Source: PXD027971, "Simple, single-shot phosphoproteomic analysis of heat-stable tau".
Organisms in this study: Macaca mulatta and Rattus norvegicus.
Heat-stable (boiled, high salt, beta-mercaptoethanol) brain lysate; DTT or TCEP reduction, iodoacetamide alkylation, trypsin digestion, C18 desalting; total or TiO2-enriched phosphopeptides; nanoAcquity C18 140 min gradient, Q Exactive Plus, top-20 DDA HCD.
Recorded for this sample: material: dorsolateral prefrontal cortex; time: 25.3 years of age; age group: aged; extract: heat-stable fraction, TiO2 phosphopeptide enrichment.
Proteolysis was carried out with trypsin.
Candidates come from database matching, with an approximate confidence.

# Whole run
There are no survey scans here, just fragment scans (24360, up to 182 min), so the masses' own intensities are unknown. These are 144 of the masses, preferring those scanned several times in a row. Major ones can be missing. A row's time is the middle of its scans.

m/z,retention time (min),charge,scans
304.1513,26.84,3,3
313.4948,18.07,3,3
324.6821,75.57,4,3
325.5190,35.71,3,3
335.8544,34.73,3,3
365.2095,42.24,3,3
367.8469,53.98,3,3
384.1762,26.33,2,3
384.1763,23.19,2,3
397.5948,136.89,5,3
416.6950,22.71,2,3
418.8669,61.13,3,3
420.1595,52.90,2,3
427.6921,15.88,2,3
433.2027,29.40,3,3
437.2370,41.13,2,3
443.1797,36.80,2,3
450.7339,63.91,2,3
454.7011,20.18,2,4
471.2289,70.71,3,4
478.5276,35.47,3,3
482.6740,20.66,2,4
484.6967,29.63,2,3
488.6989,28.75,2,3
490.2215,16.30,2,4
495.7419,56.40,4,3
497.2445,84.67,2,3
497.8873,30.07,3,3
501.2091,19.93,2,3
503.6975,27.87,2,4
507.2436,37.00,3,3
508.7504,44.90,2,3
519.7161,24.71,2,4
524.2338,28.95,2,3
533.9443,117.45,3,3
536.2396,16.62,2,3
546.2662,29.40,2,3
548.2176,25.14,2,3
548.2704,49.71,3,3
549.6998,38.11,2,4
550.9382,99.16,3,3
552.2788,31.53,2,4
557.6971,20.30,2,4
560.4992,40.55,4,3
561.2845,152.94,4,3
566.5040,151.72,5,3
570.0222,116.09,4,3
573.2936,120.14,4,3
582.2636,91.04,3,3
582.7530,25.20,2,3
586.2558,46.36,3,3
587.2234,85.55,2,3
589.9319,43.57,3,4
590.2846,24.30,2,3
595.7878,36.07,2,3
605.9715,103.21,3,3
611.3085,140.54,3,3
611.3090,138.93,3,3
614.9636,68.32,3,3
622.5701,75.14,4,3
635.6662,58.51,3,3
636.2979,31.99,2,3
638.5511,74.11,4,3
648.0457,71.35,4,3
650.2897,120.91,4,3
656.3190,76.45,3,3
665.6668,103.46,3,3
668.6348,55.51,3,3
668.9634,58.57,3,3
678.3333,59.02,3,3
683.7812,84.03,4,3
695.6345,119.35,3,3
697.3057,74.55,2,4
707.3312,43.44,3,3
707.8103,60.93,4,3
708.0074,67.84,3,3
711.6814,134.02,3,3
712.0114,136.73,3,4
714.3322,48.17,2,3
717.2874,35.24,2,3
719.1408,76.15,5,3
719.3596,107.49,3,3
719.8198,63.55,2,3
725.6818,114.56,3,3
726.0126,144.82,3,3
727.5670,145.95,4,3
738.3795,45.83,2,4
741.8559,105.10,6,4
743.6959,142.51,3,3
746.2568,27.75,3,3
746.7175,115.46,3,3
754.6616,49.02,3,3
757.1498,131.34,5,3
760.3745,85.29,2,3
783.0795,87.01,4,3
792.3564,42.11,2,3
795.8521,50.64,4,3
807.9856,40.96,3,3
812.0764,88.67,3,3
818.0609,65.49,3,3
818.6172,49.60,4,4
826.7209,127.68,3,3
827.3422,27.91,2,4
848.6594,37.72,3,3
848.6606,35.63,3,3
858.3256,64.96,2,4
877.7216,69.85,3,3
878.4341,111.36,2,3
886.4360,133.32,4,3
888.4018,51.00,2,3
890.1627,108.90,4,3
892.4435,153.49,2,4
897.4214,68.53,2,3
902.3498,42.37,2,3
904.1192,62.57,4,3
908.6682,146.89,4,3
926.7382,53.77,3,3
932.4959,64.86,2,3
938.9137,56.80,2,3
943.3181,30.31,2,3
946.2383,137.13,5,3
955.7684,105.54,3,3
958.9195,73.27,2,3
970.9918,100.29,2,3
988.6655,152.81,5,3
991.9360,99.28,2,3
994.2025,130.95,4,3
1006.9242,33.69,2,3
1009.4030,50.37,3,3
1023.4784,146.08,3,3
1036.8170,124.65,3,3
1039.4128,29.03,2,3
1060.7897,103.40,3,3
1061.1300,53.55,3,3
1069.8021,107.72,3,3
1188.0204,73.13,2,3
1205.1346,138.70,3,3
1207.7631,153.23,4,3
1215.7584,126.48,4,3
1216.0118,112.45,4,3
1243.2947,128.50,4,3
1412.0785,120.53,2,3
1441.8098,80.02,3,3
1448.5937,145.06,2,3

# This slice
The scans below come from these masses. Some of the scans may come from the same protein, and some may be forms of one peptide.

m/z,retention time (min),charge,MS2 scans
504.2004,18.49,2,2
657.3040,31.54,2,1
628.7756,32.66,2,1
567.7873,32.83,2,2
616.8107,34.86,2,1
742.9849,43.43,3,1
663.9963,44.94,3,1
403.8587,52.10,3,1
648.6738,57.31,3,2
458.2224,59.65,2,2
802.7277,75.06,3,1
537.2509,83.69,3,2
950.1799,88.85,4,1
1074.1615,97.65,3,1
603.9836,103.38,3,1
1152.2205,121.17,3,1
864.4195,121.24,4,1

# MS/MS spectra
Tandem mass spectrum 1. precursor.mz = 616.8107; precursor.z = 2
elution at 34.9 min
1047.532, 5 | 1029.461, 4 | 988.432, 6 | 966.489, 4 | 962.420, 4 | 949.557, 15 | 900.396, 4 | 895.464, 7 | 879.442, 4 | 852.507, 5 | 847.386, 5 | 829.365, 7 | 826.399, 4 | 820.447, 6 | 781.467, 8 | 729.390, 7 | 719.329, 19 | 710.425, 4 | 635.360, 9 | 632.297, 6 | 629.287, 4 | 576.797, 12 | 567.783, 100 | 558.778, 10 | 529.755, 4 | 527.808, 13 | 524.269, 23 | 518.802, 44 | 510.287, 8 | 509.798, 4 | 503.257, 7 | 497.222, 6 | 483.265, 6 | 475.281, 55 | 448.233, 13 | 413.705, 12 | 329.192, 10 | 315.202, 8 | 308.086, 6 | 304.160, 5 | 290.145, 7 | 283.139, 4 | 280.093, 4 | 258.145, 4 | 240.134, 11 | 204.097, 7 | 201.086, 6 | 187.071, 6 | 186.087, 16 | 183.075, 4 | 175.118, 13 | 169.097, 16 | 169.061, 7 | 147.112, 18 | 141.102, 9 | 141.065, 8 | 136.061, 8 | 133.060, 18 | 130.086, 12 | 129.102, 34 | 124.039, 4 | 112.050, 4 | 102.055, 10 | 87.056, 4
Candidate peptides:
1) ANPAAVRAS(ph)PAK (confidence 99%)
From: Treacle ribosome biogenesis factor 1 (TCOF1, A0A5F8AIZ1)
Annotation: 87.056 immonium N, 129.102 y1-H2O, 130.086 y1-NH3, 147.112 y1, 169.061 b2-NH3, 186.087 b2, 240.134 PAA internal, 283.139 b3, 315.202 y3, 475.281 y10-H3PO4++, 524.269 y10++, 710.425 y7-H3PO4, 781.467 y8-H3PO4, 820.447 b9-H3PO4, 852.507 y9-H3PO4, 879.442 y8, 949.557 y10-H3PO4, 1047.532 y10

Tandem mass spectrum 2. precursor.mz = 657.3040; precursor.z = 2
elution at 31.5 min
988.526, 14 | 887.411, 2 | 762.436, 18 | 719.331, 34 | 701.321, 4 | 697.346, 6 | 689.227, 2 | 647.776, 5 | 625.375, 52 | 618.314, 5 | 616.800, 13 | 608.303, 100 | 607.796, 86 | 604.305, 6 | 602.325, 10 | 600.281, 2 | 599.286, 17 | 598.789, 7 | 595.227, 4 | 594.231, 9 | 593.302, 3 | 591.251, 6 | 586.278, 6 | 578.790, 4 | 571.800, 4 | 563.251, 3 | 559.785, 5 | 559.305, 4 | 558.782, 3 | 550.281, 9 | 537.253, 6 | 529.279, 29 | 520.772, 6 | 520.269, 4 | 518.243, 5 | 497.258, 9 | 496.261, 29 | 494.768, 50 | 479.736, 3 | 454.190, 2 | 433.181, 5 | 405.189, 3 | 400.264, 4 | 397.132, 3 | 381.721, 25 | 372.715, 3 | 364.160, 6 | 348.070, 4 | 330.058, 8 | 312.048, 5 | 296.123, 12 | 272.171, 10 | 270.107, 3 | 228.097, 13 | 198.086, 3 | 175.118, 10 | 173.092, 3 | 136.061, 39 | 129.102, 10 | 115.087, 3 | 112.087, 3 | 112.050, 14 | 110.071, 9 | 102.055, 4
Candidate peptides:
1) SAS(ph)PEHPQKPR (confidence 98%)
From: Coiled-coil domain containing 85A (CCDC85A, A0A1D5QUR1)
Annotation: 102.055 immonium E, 110.071 immonium H, 112.087 immonium R-NH3, 175.118 y1, 228.097 b3-H3PO4, 272.171 y2, 364.160 PEH internal, 381.721 y6++, 400.264 y3, 454.190 b5-H3PO4, 494.768 y8++, 529.279 y9-H3PO4++, 591.251 b6-H3PO4, 625.375 y5, 689.227 b6, 762.436 y6, 988.526 y8

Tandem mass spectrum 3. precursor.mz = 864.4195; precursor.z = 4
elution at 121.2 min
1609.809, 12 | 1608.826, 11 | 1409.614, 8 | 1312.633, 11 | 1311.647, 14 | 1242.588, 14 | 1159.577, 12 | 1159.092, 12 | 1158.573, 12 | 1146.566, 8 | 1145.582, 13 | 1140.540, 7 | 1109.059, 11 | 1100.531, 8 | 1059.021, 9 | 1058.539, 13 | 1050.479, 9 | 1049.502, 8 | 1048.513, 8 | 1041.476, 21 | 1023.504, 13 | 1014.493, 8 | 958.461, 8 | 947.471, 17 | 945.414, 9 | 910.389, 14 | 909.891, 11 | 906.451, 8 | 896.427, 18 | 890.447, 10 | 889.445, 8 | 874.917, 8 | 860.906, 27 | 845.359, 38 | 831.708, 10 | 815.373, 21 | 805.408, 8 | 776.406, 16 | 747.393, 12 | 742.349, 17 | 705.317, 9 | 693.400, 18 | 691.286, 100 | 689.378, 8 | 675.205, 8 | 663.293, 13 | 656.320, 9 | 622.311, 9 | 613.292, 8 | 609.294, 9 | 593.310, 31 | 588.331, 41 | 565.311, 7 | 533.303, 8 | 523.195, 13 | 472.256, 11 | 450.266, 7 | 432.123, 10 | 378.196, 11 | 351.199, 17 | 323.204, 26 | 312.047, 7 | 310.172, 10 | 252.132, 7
Candidate peptides:
1) RAS(ph)AGPAPGPVVTAEGLHPSLPS(ph)PTGNSTPLGSSK (confidence 99%)
From: Septin-1 (TBC1D10B, F6SZC3)
Annotation: 252.132 PGP internal, 351.199 PGPV internal, 378.196 y4, 450.266 PGPVV internal, 472.256 b11-H3PO4++, 523.195 b5, 588.331 y6, 593.310 b7-H3PO4, 656.320 y14-H3PO4++, 663.293 a7, 689.378 y7, 691.286 b7, 705.317 y14++, 747.393 b9-H3PO4, 776.406 y8, 845.359 b9, 874.917 b18++, 890.447 y9, 947.471 y10, 958.461 b20-NH3++, 1014.493 b21-H2O++, 1023.504 b21++, 1041.476 b11, 1048.513 y11, 1058.539 y22-H3PO4++, 1109.059 y23-H3PO4++, 1140.540 b12, 1145.582 y12, 1158.573 y24-H3PO4++, 1311.647 y14-H3PO4, 1312.633 b14, 1409.614 y14, 1608.826 y17-H3PO4

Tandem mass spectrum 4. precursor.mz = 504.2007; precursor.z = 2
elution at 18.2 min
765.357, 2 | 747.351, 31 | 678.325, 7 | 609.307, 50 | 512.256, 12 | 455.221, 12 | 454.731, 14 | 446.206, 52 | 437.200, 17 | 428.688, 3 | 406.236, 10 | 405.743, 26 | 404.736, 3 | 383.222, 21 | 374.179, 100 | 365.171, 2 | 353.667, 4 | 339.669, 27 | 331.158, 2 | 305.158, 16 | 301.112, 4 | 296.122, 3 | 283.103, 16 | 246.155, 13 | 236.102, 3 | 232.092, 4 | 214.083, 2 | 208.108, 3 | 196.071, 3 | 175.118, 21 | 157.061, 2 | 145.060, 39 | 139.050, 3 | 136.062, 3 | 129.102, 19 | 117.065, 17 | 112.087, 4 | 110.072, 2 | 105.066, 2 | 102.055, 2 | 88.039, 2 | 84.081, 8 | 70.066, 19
Candidate peptides:
1) SGSS(ph)PEHAR (confidence 99%)
From: Coiled-coil domain containing 85A (CCDC85A, A0A1D5QUR1)
Annotation: 70.066 immonium P, 102.055 immonium E, 110.072 immonium H, 112.087 immonium R-NH3, 117.065 a2, 145.060 b2, 175.118 y1, 214.083 b3-H2O, 232.092 b3, 246.155 y2, 301.112 b4-H3PO4, 305.158 y5++, 339.669 y6-H3PO4++, 512.256 y4, 609.307 y5, 678.325 y6-H3PO4, 765.357 y7-H3PO4

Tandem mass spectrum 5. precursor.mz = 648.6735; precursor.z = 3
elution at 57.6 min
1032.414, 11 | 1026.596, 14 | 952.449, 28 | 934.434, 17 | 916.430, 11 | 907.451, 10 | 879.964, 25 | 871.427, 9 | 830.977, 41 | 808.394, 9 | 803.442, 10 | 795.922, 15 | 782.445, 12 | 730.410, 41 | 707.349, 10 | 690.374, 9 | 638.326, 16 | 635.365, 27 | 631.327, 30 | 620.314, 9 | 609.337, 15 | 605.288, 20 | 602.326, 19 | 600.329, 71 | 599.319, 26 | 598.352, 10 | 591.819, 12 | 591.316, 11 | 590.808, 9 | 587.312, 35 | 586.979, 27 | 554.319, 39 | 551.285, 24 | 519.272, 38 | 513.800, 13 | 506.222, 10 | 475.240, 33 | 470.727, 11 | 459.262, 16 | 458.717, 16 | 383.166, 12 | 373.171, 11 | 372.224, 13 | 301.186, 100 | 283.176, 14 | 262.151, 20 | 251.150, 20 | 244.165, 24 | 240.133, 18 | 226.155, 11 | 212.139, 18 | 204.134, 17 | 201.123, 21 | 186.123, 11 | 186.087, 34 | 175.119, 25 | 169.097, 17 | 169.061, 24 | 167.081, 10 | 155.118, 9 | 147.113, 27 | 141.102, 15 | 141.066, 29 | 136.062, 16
Relative to scan 1, this peptide measures about 711.39 Da heavier. Recurring here: that scan's b2 and y1. Shifted by that mass, divided by the ion's charge: scan 1's y3 to 1026.596 (y11 here), y10++ to 879.964 (y18++ here).
Candidate peptides:
1) ANPAAVRAS(ph)PAKGTISAPGK (confidence 99%)
From: Treacle ribosome biogenesis factor 1 (TCOF1, A0A5F8AIZ1)
Annotation: 147.113 y1, 169.061 b2-NH3, 186.087 b2, 186.123 y2-H2O, 204.134 y2, 240.133 PAA internal, 283.176 y3-H2O, 301.186 y3, 372.224 y4, 513.800 y11++, 586.979 y18+++, 587.312 y18+++ iso1, 730.410 y8, 782.445 y17-H3PO4++, 795.922 y16++, 830.977 y18-H3PO4++, 879.964 y18++, 1026.596 y11

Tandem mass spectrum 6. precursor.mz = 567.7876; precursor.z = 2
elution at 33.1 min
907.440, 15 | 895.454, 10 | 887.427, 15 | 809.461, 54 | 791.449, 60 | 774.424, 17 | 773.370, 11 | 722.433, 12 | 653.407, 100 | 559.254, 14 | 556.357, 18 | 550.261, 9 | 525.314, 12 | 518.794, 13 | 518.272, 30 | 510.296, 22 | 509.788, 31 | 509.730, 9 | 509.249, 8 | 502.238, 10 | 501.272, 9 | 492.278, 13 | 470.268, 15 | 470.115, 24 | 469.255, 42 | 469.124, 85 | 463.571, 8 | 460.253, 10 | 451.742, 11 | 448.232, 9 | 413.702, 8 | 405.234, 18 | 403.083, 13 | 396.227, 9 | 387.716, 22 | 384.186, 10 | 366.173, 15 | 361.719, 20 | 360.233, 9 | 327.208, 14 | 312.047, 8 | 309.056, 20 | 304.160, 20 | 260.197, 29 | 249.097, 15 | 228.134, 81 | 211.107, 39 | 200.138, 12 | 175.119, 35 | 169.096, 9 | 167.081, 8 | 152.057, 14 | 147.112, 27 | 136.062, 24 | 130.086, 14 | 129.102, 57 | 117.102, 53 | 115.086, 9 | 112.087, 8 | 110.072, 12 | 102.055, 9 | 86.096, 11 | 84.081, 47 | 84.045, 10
Candidate peptides:
1) VQSS(ph)PPVGRK (confidence 99%)
From: Transforming acidic coiled-coil containing protein 2 (TACC2, A0A5F7ZJ61)
Annotation: 84.045 immonium Q-NH3, 84.081 immonium K-NH3, 112.087 immonium R-NH3, 129.102 y1-H2O, 130.086 y1-NH3, 147.112 y1, 200.138 a2, 211.107 b2-NH3, 228.134 b2, 327.208 y6++, 360.233 y3, 361.719 y7-H3PO4++, 384.186 b4-H3PO4, 405.234 y8-H3PO4++, 509.249 y9-H2O++, 518.794 parent-H3PO4++, 556.357 y5, 653.407 y6, 722.433 y7-H3PO4, 809.461 y8-H3PO4, 907.440 y8

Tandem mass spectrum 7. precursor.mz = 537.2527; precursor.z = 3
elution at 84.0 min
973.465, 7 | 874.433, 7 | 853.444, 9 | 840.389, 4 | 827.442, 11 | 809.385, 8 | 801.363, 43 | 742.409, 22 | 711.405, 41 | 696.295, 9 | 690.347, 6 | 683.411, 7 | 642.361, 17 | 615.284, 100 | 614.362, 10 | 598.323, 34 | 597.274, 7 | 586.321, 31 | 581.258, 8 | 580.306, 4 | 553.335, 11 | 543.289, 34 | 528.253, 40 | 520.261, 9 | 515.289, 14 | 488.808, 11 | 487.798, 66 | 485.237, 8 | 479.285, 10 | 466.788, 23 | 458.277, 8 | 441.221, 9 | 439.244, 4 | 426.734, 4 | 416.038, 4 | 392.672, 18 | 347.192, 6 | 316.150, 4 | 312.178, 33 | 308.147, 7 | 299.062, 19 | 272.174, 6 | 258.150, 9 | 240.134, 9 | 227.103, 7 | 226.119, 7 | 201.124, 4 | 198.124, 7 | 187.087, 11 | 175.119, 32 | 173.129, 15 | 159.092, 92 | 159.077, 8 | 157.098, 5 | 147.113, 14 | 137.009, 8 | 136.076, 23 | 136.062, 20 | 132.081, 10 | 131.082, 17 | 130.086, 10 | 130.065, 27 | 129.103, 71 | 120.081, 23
Candidate peptides:
1) TGS(ph)KELLWSSEHR (confidence 85%)
2) T(ph)GSKELLWSSEHR (confidence 10%)
The site of the modification is ambiguous.
From: PEX5-related protein (PEX5L, A0A1D5R9N3)
Annotation, taking the likeliest candidate: 131.082 a2, 159.077 b2, 159.092 immonium W, 175.119 y1, 308.147 y5++, 312.178 y2, 392.672 y6-NH3++, 441.221 y3, 485.237 b5-H3PO4, 528.253 y4, 597.274 y5-H2O, 598.323 b6-H3PO4, 615.284 y5, 696.295 b6, 711.405 b7-H3PO4, 801.363 y6, 809.385 b7

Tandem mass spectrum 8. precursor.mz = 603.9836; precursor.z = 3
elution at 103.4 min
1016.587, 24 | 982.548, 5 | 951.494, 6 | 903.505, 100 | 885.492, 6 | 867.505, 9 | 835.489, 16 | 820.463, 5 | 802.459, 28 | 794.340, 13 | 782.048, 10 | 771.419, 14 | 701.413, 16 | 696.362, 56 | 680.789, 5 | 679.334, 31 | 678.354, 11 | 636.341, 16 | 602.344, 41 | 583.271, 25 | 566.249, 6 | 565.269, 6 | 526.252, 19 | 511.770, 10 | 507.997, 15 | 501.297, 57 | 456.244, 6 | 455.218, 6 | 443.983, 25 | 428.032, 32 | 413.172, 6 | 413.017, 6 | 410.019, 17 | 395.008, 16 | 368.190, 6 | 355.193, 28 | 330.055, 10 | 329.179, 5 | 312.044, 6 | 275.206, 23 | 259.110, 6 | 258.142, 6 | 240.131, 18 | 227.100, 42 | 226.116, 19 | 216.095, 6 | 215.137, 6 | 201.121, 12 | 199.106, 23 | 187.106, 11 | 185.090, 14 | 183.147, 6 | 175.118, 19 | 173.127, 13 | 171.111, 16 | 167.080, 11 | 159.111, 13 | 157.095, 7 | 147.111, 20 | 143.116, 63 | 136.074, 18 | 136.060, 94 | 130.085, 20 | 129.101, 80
Candidate peptides:
1) GISQT(ph)NLITTVTPEKK (confidence 55%)
2) GIS(ph)QTNLITTVTPEKK (confidence 40%)
The site of the modification is ambiguous.
From: 4.1B (EGK_09544, A0A8J8YRG2)
Annotation, taking the likeliest candidate: 129.101 y1-H2O, 130.085 y1-NH3, 143.116 a2, 147.111 y1, 171.111 b2, 173.127 IS-CO internal, 199.106 TP internal, 201.121 IS internal, 215.137 IT internal, 216.095 SQ internal, 227.100 PE internal, 240.131 b3-H2O, 258.142 b3, 275.206 y2, 329.179 ISQ internal, 355.193 PEK internal, 368.190 b4-H2O, 501.297 y4, 583.271 b6-H3PO4, 602.344 y5, 696.362 b7-H3PO4, 701.413 y6, 771.419 y14-H3PO4++, 794.340 b7, 802.459 y7, 885.492 y8-H2O, 903.505 y8, 1016.587 y9

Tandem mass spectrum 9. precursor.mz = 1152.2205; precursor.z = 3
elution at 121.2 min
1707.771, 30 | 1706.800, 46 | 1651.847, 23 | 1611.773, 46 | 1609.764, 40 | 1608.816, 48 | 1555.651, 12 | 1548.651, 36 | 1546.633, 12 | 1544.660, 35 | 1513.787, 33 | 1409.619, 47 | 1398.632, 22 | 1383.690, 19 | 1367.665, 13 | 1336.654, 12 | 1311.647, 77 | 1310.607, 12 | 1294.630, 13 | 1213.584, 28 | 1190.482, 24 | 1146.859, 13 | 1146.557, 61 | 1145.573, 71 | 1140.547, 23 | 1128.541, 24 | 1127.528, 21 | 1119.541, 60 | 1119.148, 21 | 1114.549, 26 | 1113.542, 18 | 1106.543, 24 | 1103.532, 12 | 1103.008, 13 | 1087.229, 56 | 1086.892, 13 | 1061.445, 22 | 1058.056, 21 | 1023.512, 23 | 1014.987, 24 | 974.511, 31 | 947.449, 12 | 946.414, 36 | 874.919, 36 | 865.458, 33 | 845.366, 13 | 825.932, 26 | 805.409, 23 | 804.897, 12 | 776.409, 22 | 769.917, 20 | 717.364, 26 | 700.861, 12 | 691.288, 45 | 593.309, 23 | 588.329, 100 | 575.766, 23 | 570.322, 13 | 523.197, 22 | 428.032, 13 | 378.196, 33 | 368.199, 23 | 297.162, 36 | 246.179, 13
The same neutral mass as scan 3, at another charge and at about the same time. Shared peaks include scan 3's b12, b18++, b21++, y4, y6, y8, y12 and y14.
Candidate peptides:
1) RAS(ph)AGPAPGPVVTAEGLHPSLPS(ph)PTGNSTPLGSSK (confidence 90%)
From: Septin-1 (TBC1D10B, F6SZC3)
Annotation: 297.162 b3-H3PO4, 368.199 b4-H3PO4, 378.196 y4, 523.197 b5, 570.322 y6-H2O, 588.329 y6, 593.309 b7-H3PO4, 691.288 b7, 700.861 b16-H3PO4++, 776.409 y8, 825.932 b18-H3PO4++, 845.366 b9, 874.919 b18++, 974.511 b21-H3PO4++, 1014.987 b21-NH3++, 1023.512 b21++, 1106.543 b23-H3PO4++, 1119.541 parent-H3PO4+++, 1128.541 y12-NH3, 1140.547 b12, 1145.573 y12, 1294.630 b14-H2O, 1311.647 y14-H3PO4, 1409.619 y14, 1513.787 b17-H3PO4, 1608.816 y17-H3PO4, 1611.773 b17, 1706.800 y17

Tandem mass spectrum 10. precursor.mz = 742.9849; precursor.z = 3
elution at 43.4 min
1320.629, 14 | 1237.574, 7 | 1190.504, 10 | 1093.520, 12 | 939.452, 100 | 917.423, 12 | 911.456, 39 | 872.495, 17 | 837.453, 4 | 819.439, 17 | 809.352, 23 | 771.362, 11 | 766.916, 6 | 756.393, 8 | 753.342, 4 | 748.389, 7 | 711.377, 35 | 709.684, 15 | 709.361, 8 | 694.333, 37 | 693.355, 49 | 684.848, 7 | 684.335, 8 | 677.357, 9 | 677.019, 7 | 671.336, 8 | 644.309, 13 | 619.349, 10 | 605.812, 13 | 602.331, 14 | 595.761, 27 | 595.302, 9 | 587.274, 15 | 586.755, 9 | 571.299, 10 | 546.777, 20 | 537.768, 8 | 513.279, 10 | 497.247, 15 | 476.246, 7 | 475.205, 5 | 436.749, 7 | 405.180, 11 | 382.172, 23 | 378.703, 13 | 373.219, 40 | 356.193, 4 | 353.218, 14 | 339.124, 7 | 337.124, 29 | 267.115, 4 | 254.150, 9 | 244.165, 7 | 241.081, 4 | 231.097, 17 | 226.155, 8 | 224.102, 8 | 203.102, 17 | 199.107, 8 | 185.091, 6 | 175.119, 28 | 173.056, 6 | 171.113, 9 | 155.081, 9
Candidate peptides:
1) TEEARPSPAPGSGT(ph)PTGT(ph)PTR (confidence 85%)
2) TEEARPSPAPGS(ph)GTPTGT(ph)PTR (confidence 5%)
The site of the modification is ambiguous.
From: Septin-1 (TBC1D10B, F6SZC3)
Annotation, taking the likeliest candidate: 155.081 PG internal, 171.113 PT-CO internal, 175.119 y1, 185.091 PS internal, 199.107 PT internal, 203.102 a2, 231.097 b2, 356.193 y3-NH3, 373.219 y3, 405.180 y7++, 475.205 y9-H3PO4++, 513.279 y5-H3PO4, 587.274 b5, 595.761 y12-H3PO4++, 684.335 b6, 711.377 y7-H3PO4, 771.362 b7, 809.352 y7, 911.456 a9, 939.452 b9, 1093.520 b11, 1237.574 b13

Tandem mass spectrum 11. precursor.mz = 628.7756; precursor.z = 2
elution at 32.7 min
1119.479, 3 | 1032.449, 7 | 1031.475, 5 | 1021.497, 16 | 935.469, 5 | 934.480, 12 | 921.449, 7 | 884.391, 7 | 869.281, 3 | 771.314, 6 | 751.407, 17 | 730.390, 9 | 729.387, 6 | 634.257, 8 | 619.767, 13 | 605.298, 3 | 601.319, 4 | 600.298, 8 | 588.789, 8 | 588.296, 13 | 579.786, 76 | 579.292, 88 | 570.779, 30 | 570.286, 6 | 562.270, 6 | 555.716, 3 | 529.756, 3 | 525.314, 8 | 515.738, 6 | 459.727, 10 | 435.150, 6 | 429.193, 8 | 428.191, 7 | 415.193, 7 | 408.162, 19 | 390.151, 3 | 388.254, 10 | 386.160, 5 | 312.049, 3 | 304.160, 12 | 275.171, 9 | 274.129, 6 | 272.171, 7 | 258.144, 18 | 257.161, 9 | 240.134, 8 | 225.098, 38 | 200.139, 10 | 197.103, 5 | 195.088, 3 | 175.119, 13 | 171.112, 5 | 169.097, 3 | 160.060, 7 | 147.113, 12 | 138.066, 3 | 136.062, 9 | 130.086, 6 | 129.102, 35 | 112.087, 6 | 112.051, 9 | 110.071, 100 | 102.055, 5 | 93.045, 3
Candidate peptides:
1) HSGGS(ph)PEHLQK (confidence 99%)
From: Coiled-coil domain containing 85A (CCDC85A, A0A1D5QUR1)
Annotation: 102.055 immonium E, 110.071 immonium H, 129.102 y1-H2O, 130.086 y1-NH3, 147.113 y1, 197.103 a2, 225.098 b2, 257.161 y2-H2O, 258.144 y2-NH3, 275.171 y2, 386.160 b8-H3PO4++, 388.254 y3, 408.162 b5-H3PO4, 435.150 b8++, 525.314 y4, 555.716 b10++, 579.786 parent-H3PO4++, 605.298 PEHLQ internal, 619.767 parent-H2O++, 634.257 b7-H3PO4, 751.407 y6, 771.314 b8-H3PO4, 884.391 b9-H3PO4, 934.480 y9-H3PO4, 1021.497 y10-H3PO4, 1032.449 y9, 1119.479 y10

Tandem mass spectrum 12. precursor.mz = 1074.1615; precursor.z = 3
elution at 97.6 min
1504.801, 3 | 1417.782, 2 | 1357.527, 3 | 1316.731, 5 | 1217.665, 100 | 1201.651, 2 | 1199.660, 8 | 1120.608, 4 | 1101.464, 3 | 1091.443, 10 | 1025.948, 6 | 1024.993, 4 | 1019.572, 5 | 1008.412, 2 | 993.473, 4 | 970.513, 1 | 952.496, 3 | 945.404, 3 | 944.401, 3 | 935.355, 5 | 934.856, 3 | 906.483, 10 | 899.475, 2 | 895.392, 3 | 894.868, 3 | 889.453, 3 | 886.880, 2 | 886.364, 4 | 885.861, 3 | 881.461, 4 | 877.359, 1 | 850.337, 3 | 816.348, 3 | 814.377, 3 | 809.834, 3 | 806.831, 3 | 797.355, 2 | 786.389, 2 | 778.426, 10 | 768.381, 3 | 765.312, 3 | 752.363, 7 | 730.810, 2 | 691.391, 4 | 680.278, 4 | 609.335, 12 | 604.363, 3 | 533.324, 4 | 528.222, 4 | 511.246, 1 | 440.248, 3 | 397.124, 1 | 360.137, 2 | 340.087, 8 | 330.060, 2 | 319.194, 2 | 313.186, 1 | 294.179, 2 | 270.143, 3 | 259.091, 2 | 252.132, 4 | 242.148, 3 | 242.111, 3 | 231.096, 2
Candidate peptides:
1) S(ph)ATPATDGRAT(ph)PATEESTVPTIQSSATLATK (confidence 50%)
2) SAT(ph)PATDGRAT(ph)PATEESTVPTIQSSATLATK (confidence 40%)
The site of the modification is ambiguous.
From: CaM kinase-like vesicle-associated protein (CAMKV, H9FZN0)
Annotation, taking the likeliest candidate: 231.096 TE internal, 242.111 b3-H3PO4, 242.148 IQ internal, 252.132 ATP-H2O internal, 259.091 EE internal, 270.143 ATP internal, 319.194 y3, 340.087 b3, 360.137 TEE internal, 440.248 PTIQ internal, 511.246 b6-H3PO4, 528.222 PATEE internal, 533.324 y5, 604.363 y6, 609.335 y12++, 691.391 y7, 778.426 y8, 809.834 b16-H3PO4++, 889.453 y9-NH3, 906.483 y9, 1008.412 b10, 1019.572 y10, 1091.443 b11-H3PO4, 1101.464 b21++, 1120.608 y11, 1199.660 y12-H2O, 1217.665 y12, 1316.731 y13, 1357.527 b13, 1417.782 y14, 1504.801 y15

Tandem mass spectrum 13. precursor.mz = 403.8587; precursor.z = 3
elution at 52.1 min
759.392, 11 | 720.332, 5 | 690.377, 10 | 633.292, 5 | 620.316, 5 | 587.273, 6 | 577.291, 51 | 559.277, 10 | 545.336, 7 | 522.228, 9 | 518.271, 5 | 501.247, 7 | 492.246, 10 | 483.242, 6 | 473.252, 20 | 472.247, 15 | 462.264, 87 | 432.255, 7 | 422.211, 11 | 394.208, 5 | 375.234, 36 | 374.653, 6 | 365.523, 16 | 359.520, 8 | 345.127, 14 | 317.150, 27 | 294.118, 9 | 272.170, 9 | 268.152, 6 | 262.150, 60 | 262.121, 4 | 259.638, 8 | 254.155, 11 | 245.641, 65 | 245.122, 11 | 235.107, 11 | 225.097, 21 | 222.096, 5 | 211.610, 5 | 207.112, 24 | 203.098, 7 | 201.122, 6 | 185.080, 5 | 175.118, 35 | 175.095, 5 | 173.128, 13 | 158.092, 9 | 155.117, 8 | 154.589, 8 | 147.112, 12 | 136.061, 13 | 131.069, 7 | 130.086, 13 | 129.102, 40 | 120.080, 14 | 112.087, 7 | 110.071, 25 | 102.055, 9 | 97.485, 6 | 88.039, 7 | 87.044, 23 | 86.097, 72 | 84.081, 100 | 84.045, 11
Candidate peptides:
1) KSHS(ph)LDSLSR (confidence 65%)
2) KS(ph)HSLDSLSR (confidence 35%)
The site of the modification is ambiguous.
From: Coiled-coil domain containing 177 (CCDC177, A0A5F7ZEN0)
Annotation, taking the likeliest candidate: 84.081 immonium K-NH3, 86.097 immonium L/I, 88.039 immonium D, 110.071 immonium H, 112.087 immonium R-NH3, 158.092 y1-NH3, 173.128 SL-CO internal, 175.118 y1, 201.122 SL internal, 211.610 b4-H3PO4++, 225.097 SH internal, 245.122 y2-NH3, 262.150 y2, 268.152 b5-H3PO4++, 374.653 b6++, 375.234 y3, 422.211 b4-H3PO4, 462.264 y4, 492.246 y9-H3PO4++, 559.277 y5-H2O, 577.291 y5, 690.377 y6, 759.392 y7-H3PO4

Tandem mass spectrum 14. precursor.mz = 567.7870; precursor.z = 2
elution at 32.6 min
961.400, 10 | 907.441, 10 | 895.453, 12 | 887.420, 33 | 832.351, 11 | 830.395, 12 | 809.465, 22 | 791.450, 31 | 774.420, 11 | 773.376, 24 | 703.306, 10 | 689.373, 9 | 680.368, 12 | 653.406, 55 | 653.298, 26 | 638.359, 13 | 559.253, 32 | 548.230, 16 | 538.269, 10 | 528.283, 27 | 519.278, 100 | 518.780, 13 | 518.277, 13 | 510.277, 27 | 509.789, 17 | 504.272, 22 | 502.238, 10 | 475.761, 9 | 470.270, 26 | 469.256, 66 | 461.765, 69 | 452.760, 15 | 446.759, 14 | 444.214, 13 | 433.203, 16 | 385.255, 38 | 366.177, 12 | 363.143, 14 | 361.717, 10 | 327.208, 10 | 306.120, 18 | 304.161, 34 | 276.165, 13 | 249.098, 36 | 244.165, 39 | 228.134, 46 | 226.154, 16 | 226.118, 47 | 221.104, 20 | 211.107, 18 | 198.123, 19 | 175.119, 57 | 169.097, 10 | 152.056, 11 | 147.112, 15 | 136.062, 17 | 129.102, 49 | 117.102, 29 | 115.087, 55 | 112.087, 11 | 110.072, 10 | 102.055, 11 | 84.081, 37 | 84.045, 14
The same precursor as scan 6. The peaks in common include that scan's b2, y1, y6, y6++ and y8.
Candidate peptides:
1) VQSS(ph)PPVGRK (confidence 98%)
From: Transforming acidic coiled-coil containing protein 2 (TACC2, A0A5F7ZJ61)
Annotation: 84.045 immonium Q-NH3, 84.081 immonium K-NH3, 112.087 immonium R-NH3, 129.102 y1-H2O, 147.112 y1, 211.107 b2-NH3, 228.134 b2, 327.208 y6++, 361.717 y7-H3PO4++, 653.406 y6, 809.465 y8-H3PO4, 832.351 b8, 907.441 y8

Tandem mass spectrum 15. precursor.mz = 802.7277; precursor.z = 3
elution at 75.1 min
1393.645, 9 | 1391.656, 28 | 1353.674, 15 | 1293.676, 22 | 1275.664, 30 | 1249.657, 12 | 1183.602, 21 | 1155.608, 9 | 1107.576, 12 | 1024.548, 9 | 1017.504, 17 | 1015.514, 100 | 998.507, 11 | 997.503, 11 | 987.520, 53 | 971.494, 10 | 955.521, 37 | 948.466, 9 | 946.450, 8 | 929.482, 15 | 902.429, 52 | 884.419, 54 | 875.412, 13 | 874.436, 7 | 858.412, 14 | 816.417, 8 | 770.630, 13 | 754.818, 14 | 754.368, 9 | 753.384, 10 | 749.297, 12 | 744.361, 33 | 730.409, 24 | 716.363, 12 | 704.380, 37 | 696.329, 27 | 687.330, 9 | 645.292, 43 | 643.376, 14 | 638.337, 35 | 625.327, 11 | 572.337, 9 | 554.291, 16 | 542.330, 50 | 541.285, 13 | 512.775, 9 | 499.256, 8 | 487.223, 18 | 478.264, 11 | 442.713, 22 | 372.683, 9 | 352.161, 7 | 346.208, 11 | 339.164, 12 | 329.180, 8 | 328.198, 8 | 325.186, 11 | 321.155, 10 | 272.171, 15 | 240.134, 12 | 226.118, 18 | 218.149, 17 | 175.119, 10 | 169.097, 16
Candidate peptides:
1) SRGADSAVGTLPATS(ph)PQSTPVQAK (confidence 98%)
From: Treacle ribosome biogenesis factor 1 (TCOF1, A0A5F8AIZ1)
Annotation: 169.097 PA internal, 218.149 y2, 226.118 PQ internal, 325.186 PVQ internal, 328.198 y3-H2O, 329.180 y3-NH3, 346.208 y3, 372.683 b8++, 442.713 b10-H2O++, 478.264 y9++, 487.223 b5, 499.256 b11-H2O++, 512.775 y10-H3PO4++, 542.330 y5, 643.376 y6, 645.292 b7, 687.330 y13-H2O++, 696.329 y13++, 716.363 a8, 730.409 y7, 744.361 b8, 874.436 a10, 884.419 b10-H2O, 902.429 b10, 955.521 y9, 987.520 a11, 997.503 b11-H2O, 998.507 b11-H2O iso1, 1015.514 b11, 1024.548 y10-H3PO4, 1155.608 a13, 1183.602 b13, 1293.676 y13-H3PO4, 1353.674 b15-H3PO4, 1391.656 y13

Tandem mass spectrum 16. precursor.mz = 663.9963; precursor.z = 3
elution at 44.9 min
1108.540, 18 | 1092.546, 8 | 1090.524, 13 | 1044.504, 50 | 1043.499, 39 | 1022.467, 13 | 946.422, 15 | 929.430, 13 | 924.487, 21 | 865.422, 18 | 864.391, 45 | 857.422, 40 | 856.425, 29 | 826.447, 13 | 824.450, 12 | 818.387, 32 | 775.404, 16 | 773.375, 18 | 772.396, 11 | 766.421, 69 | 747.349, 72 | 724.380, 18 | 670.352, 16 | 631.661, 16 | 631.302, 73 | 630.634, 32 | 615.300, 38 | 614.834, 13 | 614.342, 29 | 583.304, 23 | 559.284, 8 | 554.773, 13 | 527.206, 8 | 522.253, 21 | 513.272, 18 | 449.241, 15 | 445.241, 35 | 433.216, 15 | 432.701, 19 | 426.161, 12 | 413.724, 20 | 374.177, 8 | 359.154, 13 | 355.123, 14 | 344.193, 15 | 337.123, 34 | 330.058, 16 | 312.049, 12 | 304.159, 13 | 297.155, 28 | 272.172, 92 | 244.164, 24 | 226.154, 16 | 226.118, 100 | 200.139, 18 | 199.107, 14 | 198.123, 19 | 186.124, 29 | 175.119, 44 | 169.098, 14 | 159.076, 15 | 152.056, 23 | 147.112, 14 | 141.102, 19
Candidate peptides:
1) ASGKTPQVGAASAPAKES(ph)PR (confidence 99%)
From: Treacle ribosome biogenesis factor 1 (TCOF1, A0A5F8AIZ1)
Annotation: 159.076 b2, 175.119 y1, 272.172 y2, 344.193 b4, 413.724 b9++, 432.701 y7++, 445.241 b5, 449.241 b10++, 670.352 b7, 724.380 y15-H3PO4++, 766.421 y7-H3PO4, 773.375 y15++, 826.447 b9, 864.391 y7, 924.487 y9-H3PO4, 1022.467 y9

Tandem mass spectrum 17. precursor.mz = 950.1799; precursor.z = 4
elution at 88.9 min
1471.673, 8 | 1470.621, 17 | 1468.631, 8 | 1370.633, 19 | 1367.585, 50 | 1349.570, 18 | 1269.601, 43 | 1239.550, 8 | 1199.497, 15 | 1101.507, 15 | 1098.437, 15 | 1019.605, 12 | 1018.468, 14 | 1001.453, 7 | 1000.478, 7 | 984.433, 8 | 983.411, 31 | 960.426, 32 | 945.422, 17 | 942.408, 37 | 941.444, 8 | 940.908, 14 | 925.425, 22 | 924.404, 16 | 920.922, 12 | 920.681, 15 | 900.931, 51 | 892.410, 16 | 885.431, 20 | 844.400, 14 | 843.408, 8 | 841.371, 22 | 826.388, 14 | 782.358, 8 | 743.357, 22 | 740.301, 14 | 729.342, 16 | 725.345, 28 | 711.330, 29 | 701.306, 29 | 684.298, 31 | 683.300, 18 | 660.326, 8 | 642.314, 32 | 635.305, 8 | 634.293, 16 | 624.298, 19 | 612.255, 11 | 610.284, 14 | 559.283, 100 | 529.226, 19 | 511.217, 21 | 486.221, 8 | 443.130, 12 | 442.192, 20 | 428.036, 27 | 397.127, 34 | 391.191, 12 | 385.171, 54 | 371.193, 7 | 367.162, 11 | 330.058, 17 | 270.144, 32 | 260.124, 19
Candidate peptides:
1) SATPATDGSATPATDGSVTPATDGSITPATDGSVT(ph)PATDR (confidence 85%)
2) other (confidence 15%)
From: CaM kinase-like vesicle-associated protein (CAMKV, H9FZN0)
Annotation: 260.124 b3, 270.144 ATP internal, 371.193 y7-H3PO4++, 385.171 PATD internal, 391.191 y3, 442.192 PATDG internal, 529.226 PATDGS internal, 559.283 y5, 635.305 y13-H3PO4++, 642.314 y6-H3PO4, 683.300 b8-H2O, 684.298 y13++, 701.306 b8, 740.301 y6, 782.358 y15-H2O++, 841.371 b10-H2O, 885.431 y9-H3PO4, 942.408 b11-H2O, 960.426 b11, 983.411 y9, 1000.478 y10-H3PO4, 1098.437 y10, 1101.507 y11-H3PO4, 1199.497 y11, 1269.601 y13-H3PO4, 1349.570 y13-H2O, 1367.585 y13, 1370.633 y14-H3PO4, 1468.631 y14, 1470.621 b17-H2O

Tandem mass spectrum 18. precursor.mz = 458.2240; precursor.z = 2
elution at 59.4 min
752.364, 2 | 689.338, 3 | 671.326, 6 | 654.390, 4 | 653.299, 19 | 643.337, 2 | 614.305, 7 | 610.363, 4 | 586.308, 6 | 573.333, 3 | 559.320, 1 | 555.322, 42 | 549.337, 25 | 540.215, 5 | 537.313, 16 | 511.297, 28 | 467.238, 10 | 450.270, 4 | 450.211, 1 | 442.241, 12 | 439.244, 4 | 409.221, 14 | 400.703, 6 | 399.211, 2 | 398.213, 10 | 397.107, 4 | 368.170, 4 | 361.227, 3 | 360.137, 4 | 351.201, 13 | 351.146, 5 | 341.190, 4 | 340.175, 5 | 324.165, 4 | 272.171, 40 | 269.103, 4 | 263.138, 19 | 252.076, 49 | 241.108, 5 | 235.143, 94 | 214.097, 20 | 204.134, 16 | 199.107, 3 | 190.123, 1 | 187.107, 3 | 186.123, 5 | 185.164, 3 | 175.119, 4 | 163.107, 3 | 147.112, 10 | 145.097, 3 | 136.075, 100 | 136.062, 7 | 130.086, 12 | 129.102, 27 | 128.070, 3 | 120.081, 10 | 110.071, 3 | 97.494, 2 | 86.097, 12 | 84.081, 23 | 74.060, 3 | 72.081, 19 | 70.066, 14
Candidate peptides:
1) YVLTS(ph)PR (confidence 90%)
From: Coiled-coil domain containing 177 (CCDC177, A0A5F7ZEN0)
Annotation: 70.066 immonium P, 72.081 immonium V, 74.060 immonium T, 86.097 immonium L/I, 136.075 immonium Y, 175.119 y1, 235.143 a2, 263.138 b2, 272.171 y2, 341.190 y3-H3PO4, 368.170 y6-NH3++, 442.241 y4-H3PO4, 540.215 y4, 555.322 y5-H3PO4, 643.337 b6-H3PO4, 653.299 y5, 654.390 y6-H3PO4, 752.364 y6

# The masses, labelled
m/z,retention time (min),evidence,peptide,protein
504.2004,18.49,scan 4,SGSS(ph)PEHAR,CCDC85A
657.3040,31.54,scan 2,SAS(ph)PEHPQKPR,CCDC85A
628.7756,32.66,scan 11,HSGGS(ph)PEHLQK,CCDC85A
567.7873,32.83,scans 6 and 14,VQSS(ph)PPVGRK,TACC2
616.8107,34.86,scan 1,ANPAAVRAS(ph)PAK,TCOF1
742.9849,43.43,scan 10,TEEARPSPAPGSGT(ph)PTGT(ph)PTR (site uncertain),TBC1D10B
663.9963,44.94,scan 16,ASGKTPQVGAASAPAKES(ph)PR,TCOF1
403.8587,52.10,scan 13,KSHS(ph)LDSLSR (site uncertain),CCDC177
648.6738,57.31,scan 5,ANPAAVRAS(ph)PAKGTISAPGK,TCOF1
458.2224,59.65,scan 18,YVLTS(ph)PR,CCDC177
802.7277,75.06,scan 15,SRGADSAVGTLPATS(ph)PQSTPVQAK,TCOF1
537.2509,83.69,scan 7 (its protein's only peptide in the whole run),TGS(ph)KELLWSSEHR (site uncertain),PEX5L (rests on one peptide)
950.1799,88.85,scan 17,SATPATDGSATPATDGSVTPATDGSITPATDGSVT(ph)PATDR,CAMKV
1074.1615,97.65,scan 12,S(ph)ATPATDGRAT(ph)PATEESTVPTIQSSATLATK (site uncertain),CAMKV
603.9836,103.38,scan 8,GISQT(ph)NLITTVTPEKK (site uncertain),4.1B (A0A8J8YRG2)
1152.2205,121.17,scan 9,RAS(ph)AGPAPGPVVTAEGLHPSLPS(ph)PTGNSTPLGSSK,TBC1D10B
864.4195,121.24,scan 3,RAS(ph)AGPAPGPVVTAEGLHPSLPS(ph)PTGNSTPLGSSK,TBC1D10B

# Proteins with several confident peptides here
- Scans 1, 5, 15 and 16: 4 peptides of Treacle ribosome biogenesis factor 1 (TCOF1, A0A5F8AIZ1). These scans cover residues 440-459, 916-935 and 1299-1322 of its 1652 residues.
- Scans 2, 4 and 11: 3 peptides of Coiled-coil domain containing 85A (CCDC85A, A0A1D5QUR1). These scans cover residues 250-260 and 319-338 of its 592 residues.
- Scans 3, 9 and 10: 2 peptides of Septin-1 (TBC1D10B, F6SZC3). These scans cover residues 632-652 and 1182-1216 of its 1321 residues.
- Scans 12 and 17: 2 peptides of CaM kinase-like vesicle-associated protein (CAMKV, H9FZN0). These scans cover residues 385-455 of its 501 residues.
- Scans 13 and 18: 2 peptides of Coiled-coil domain containing 177 (CCDC177, A0A5F7ZEN0). These scans cover residues 87-93 and 227-236 of its 705 residues.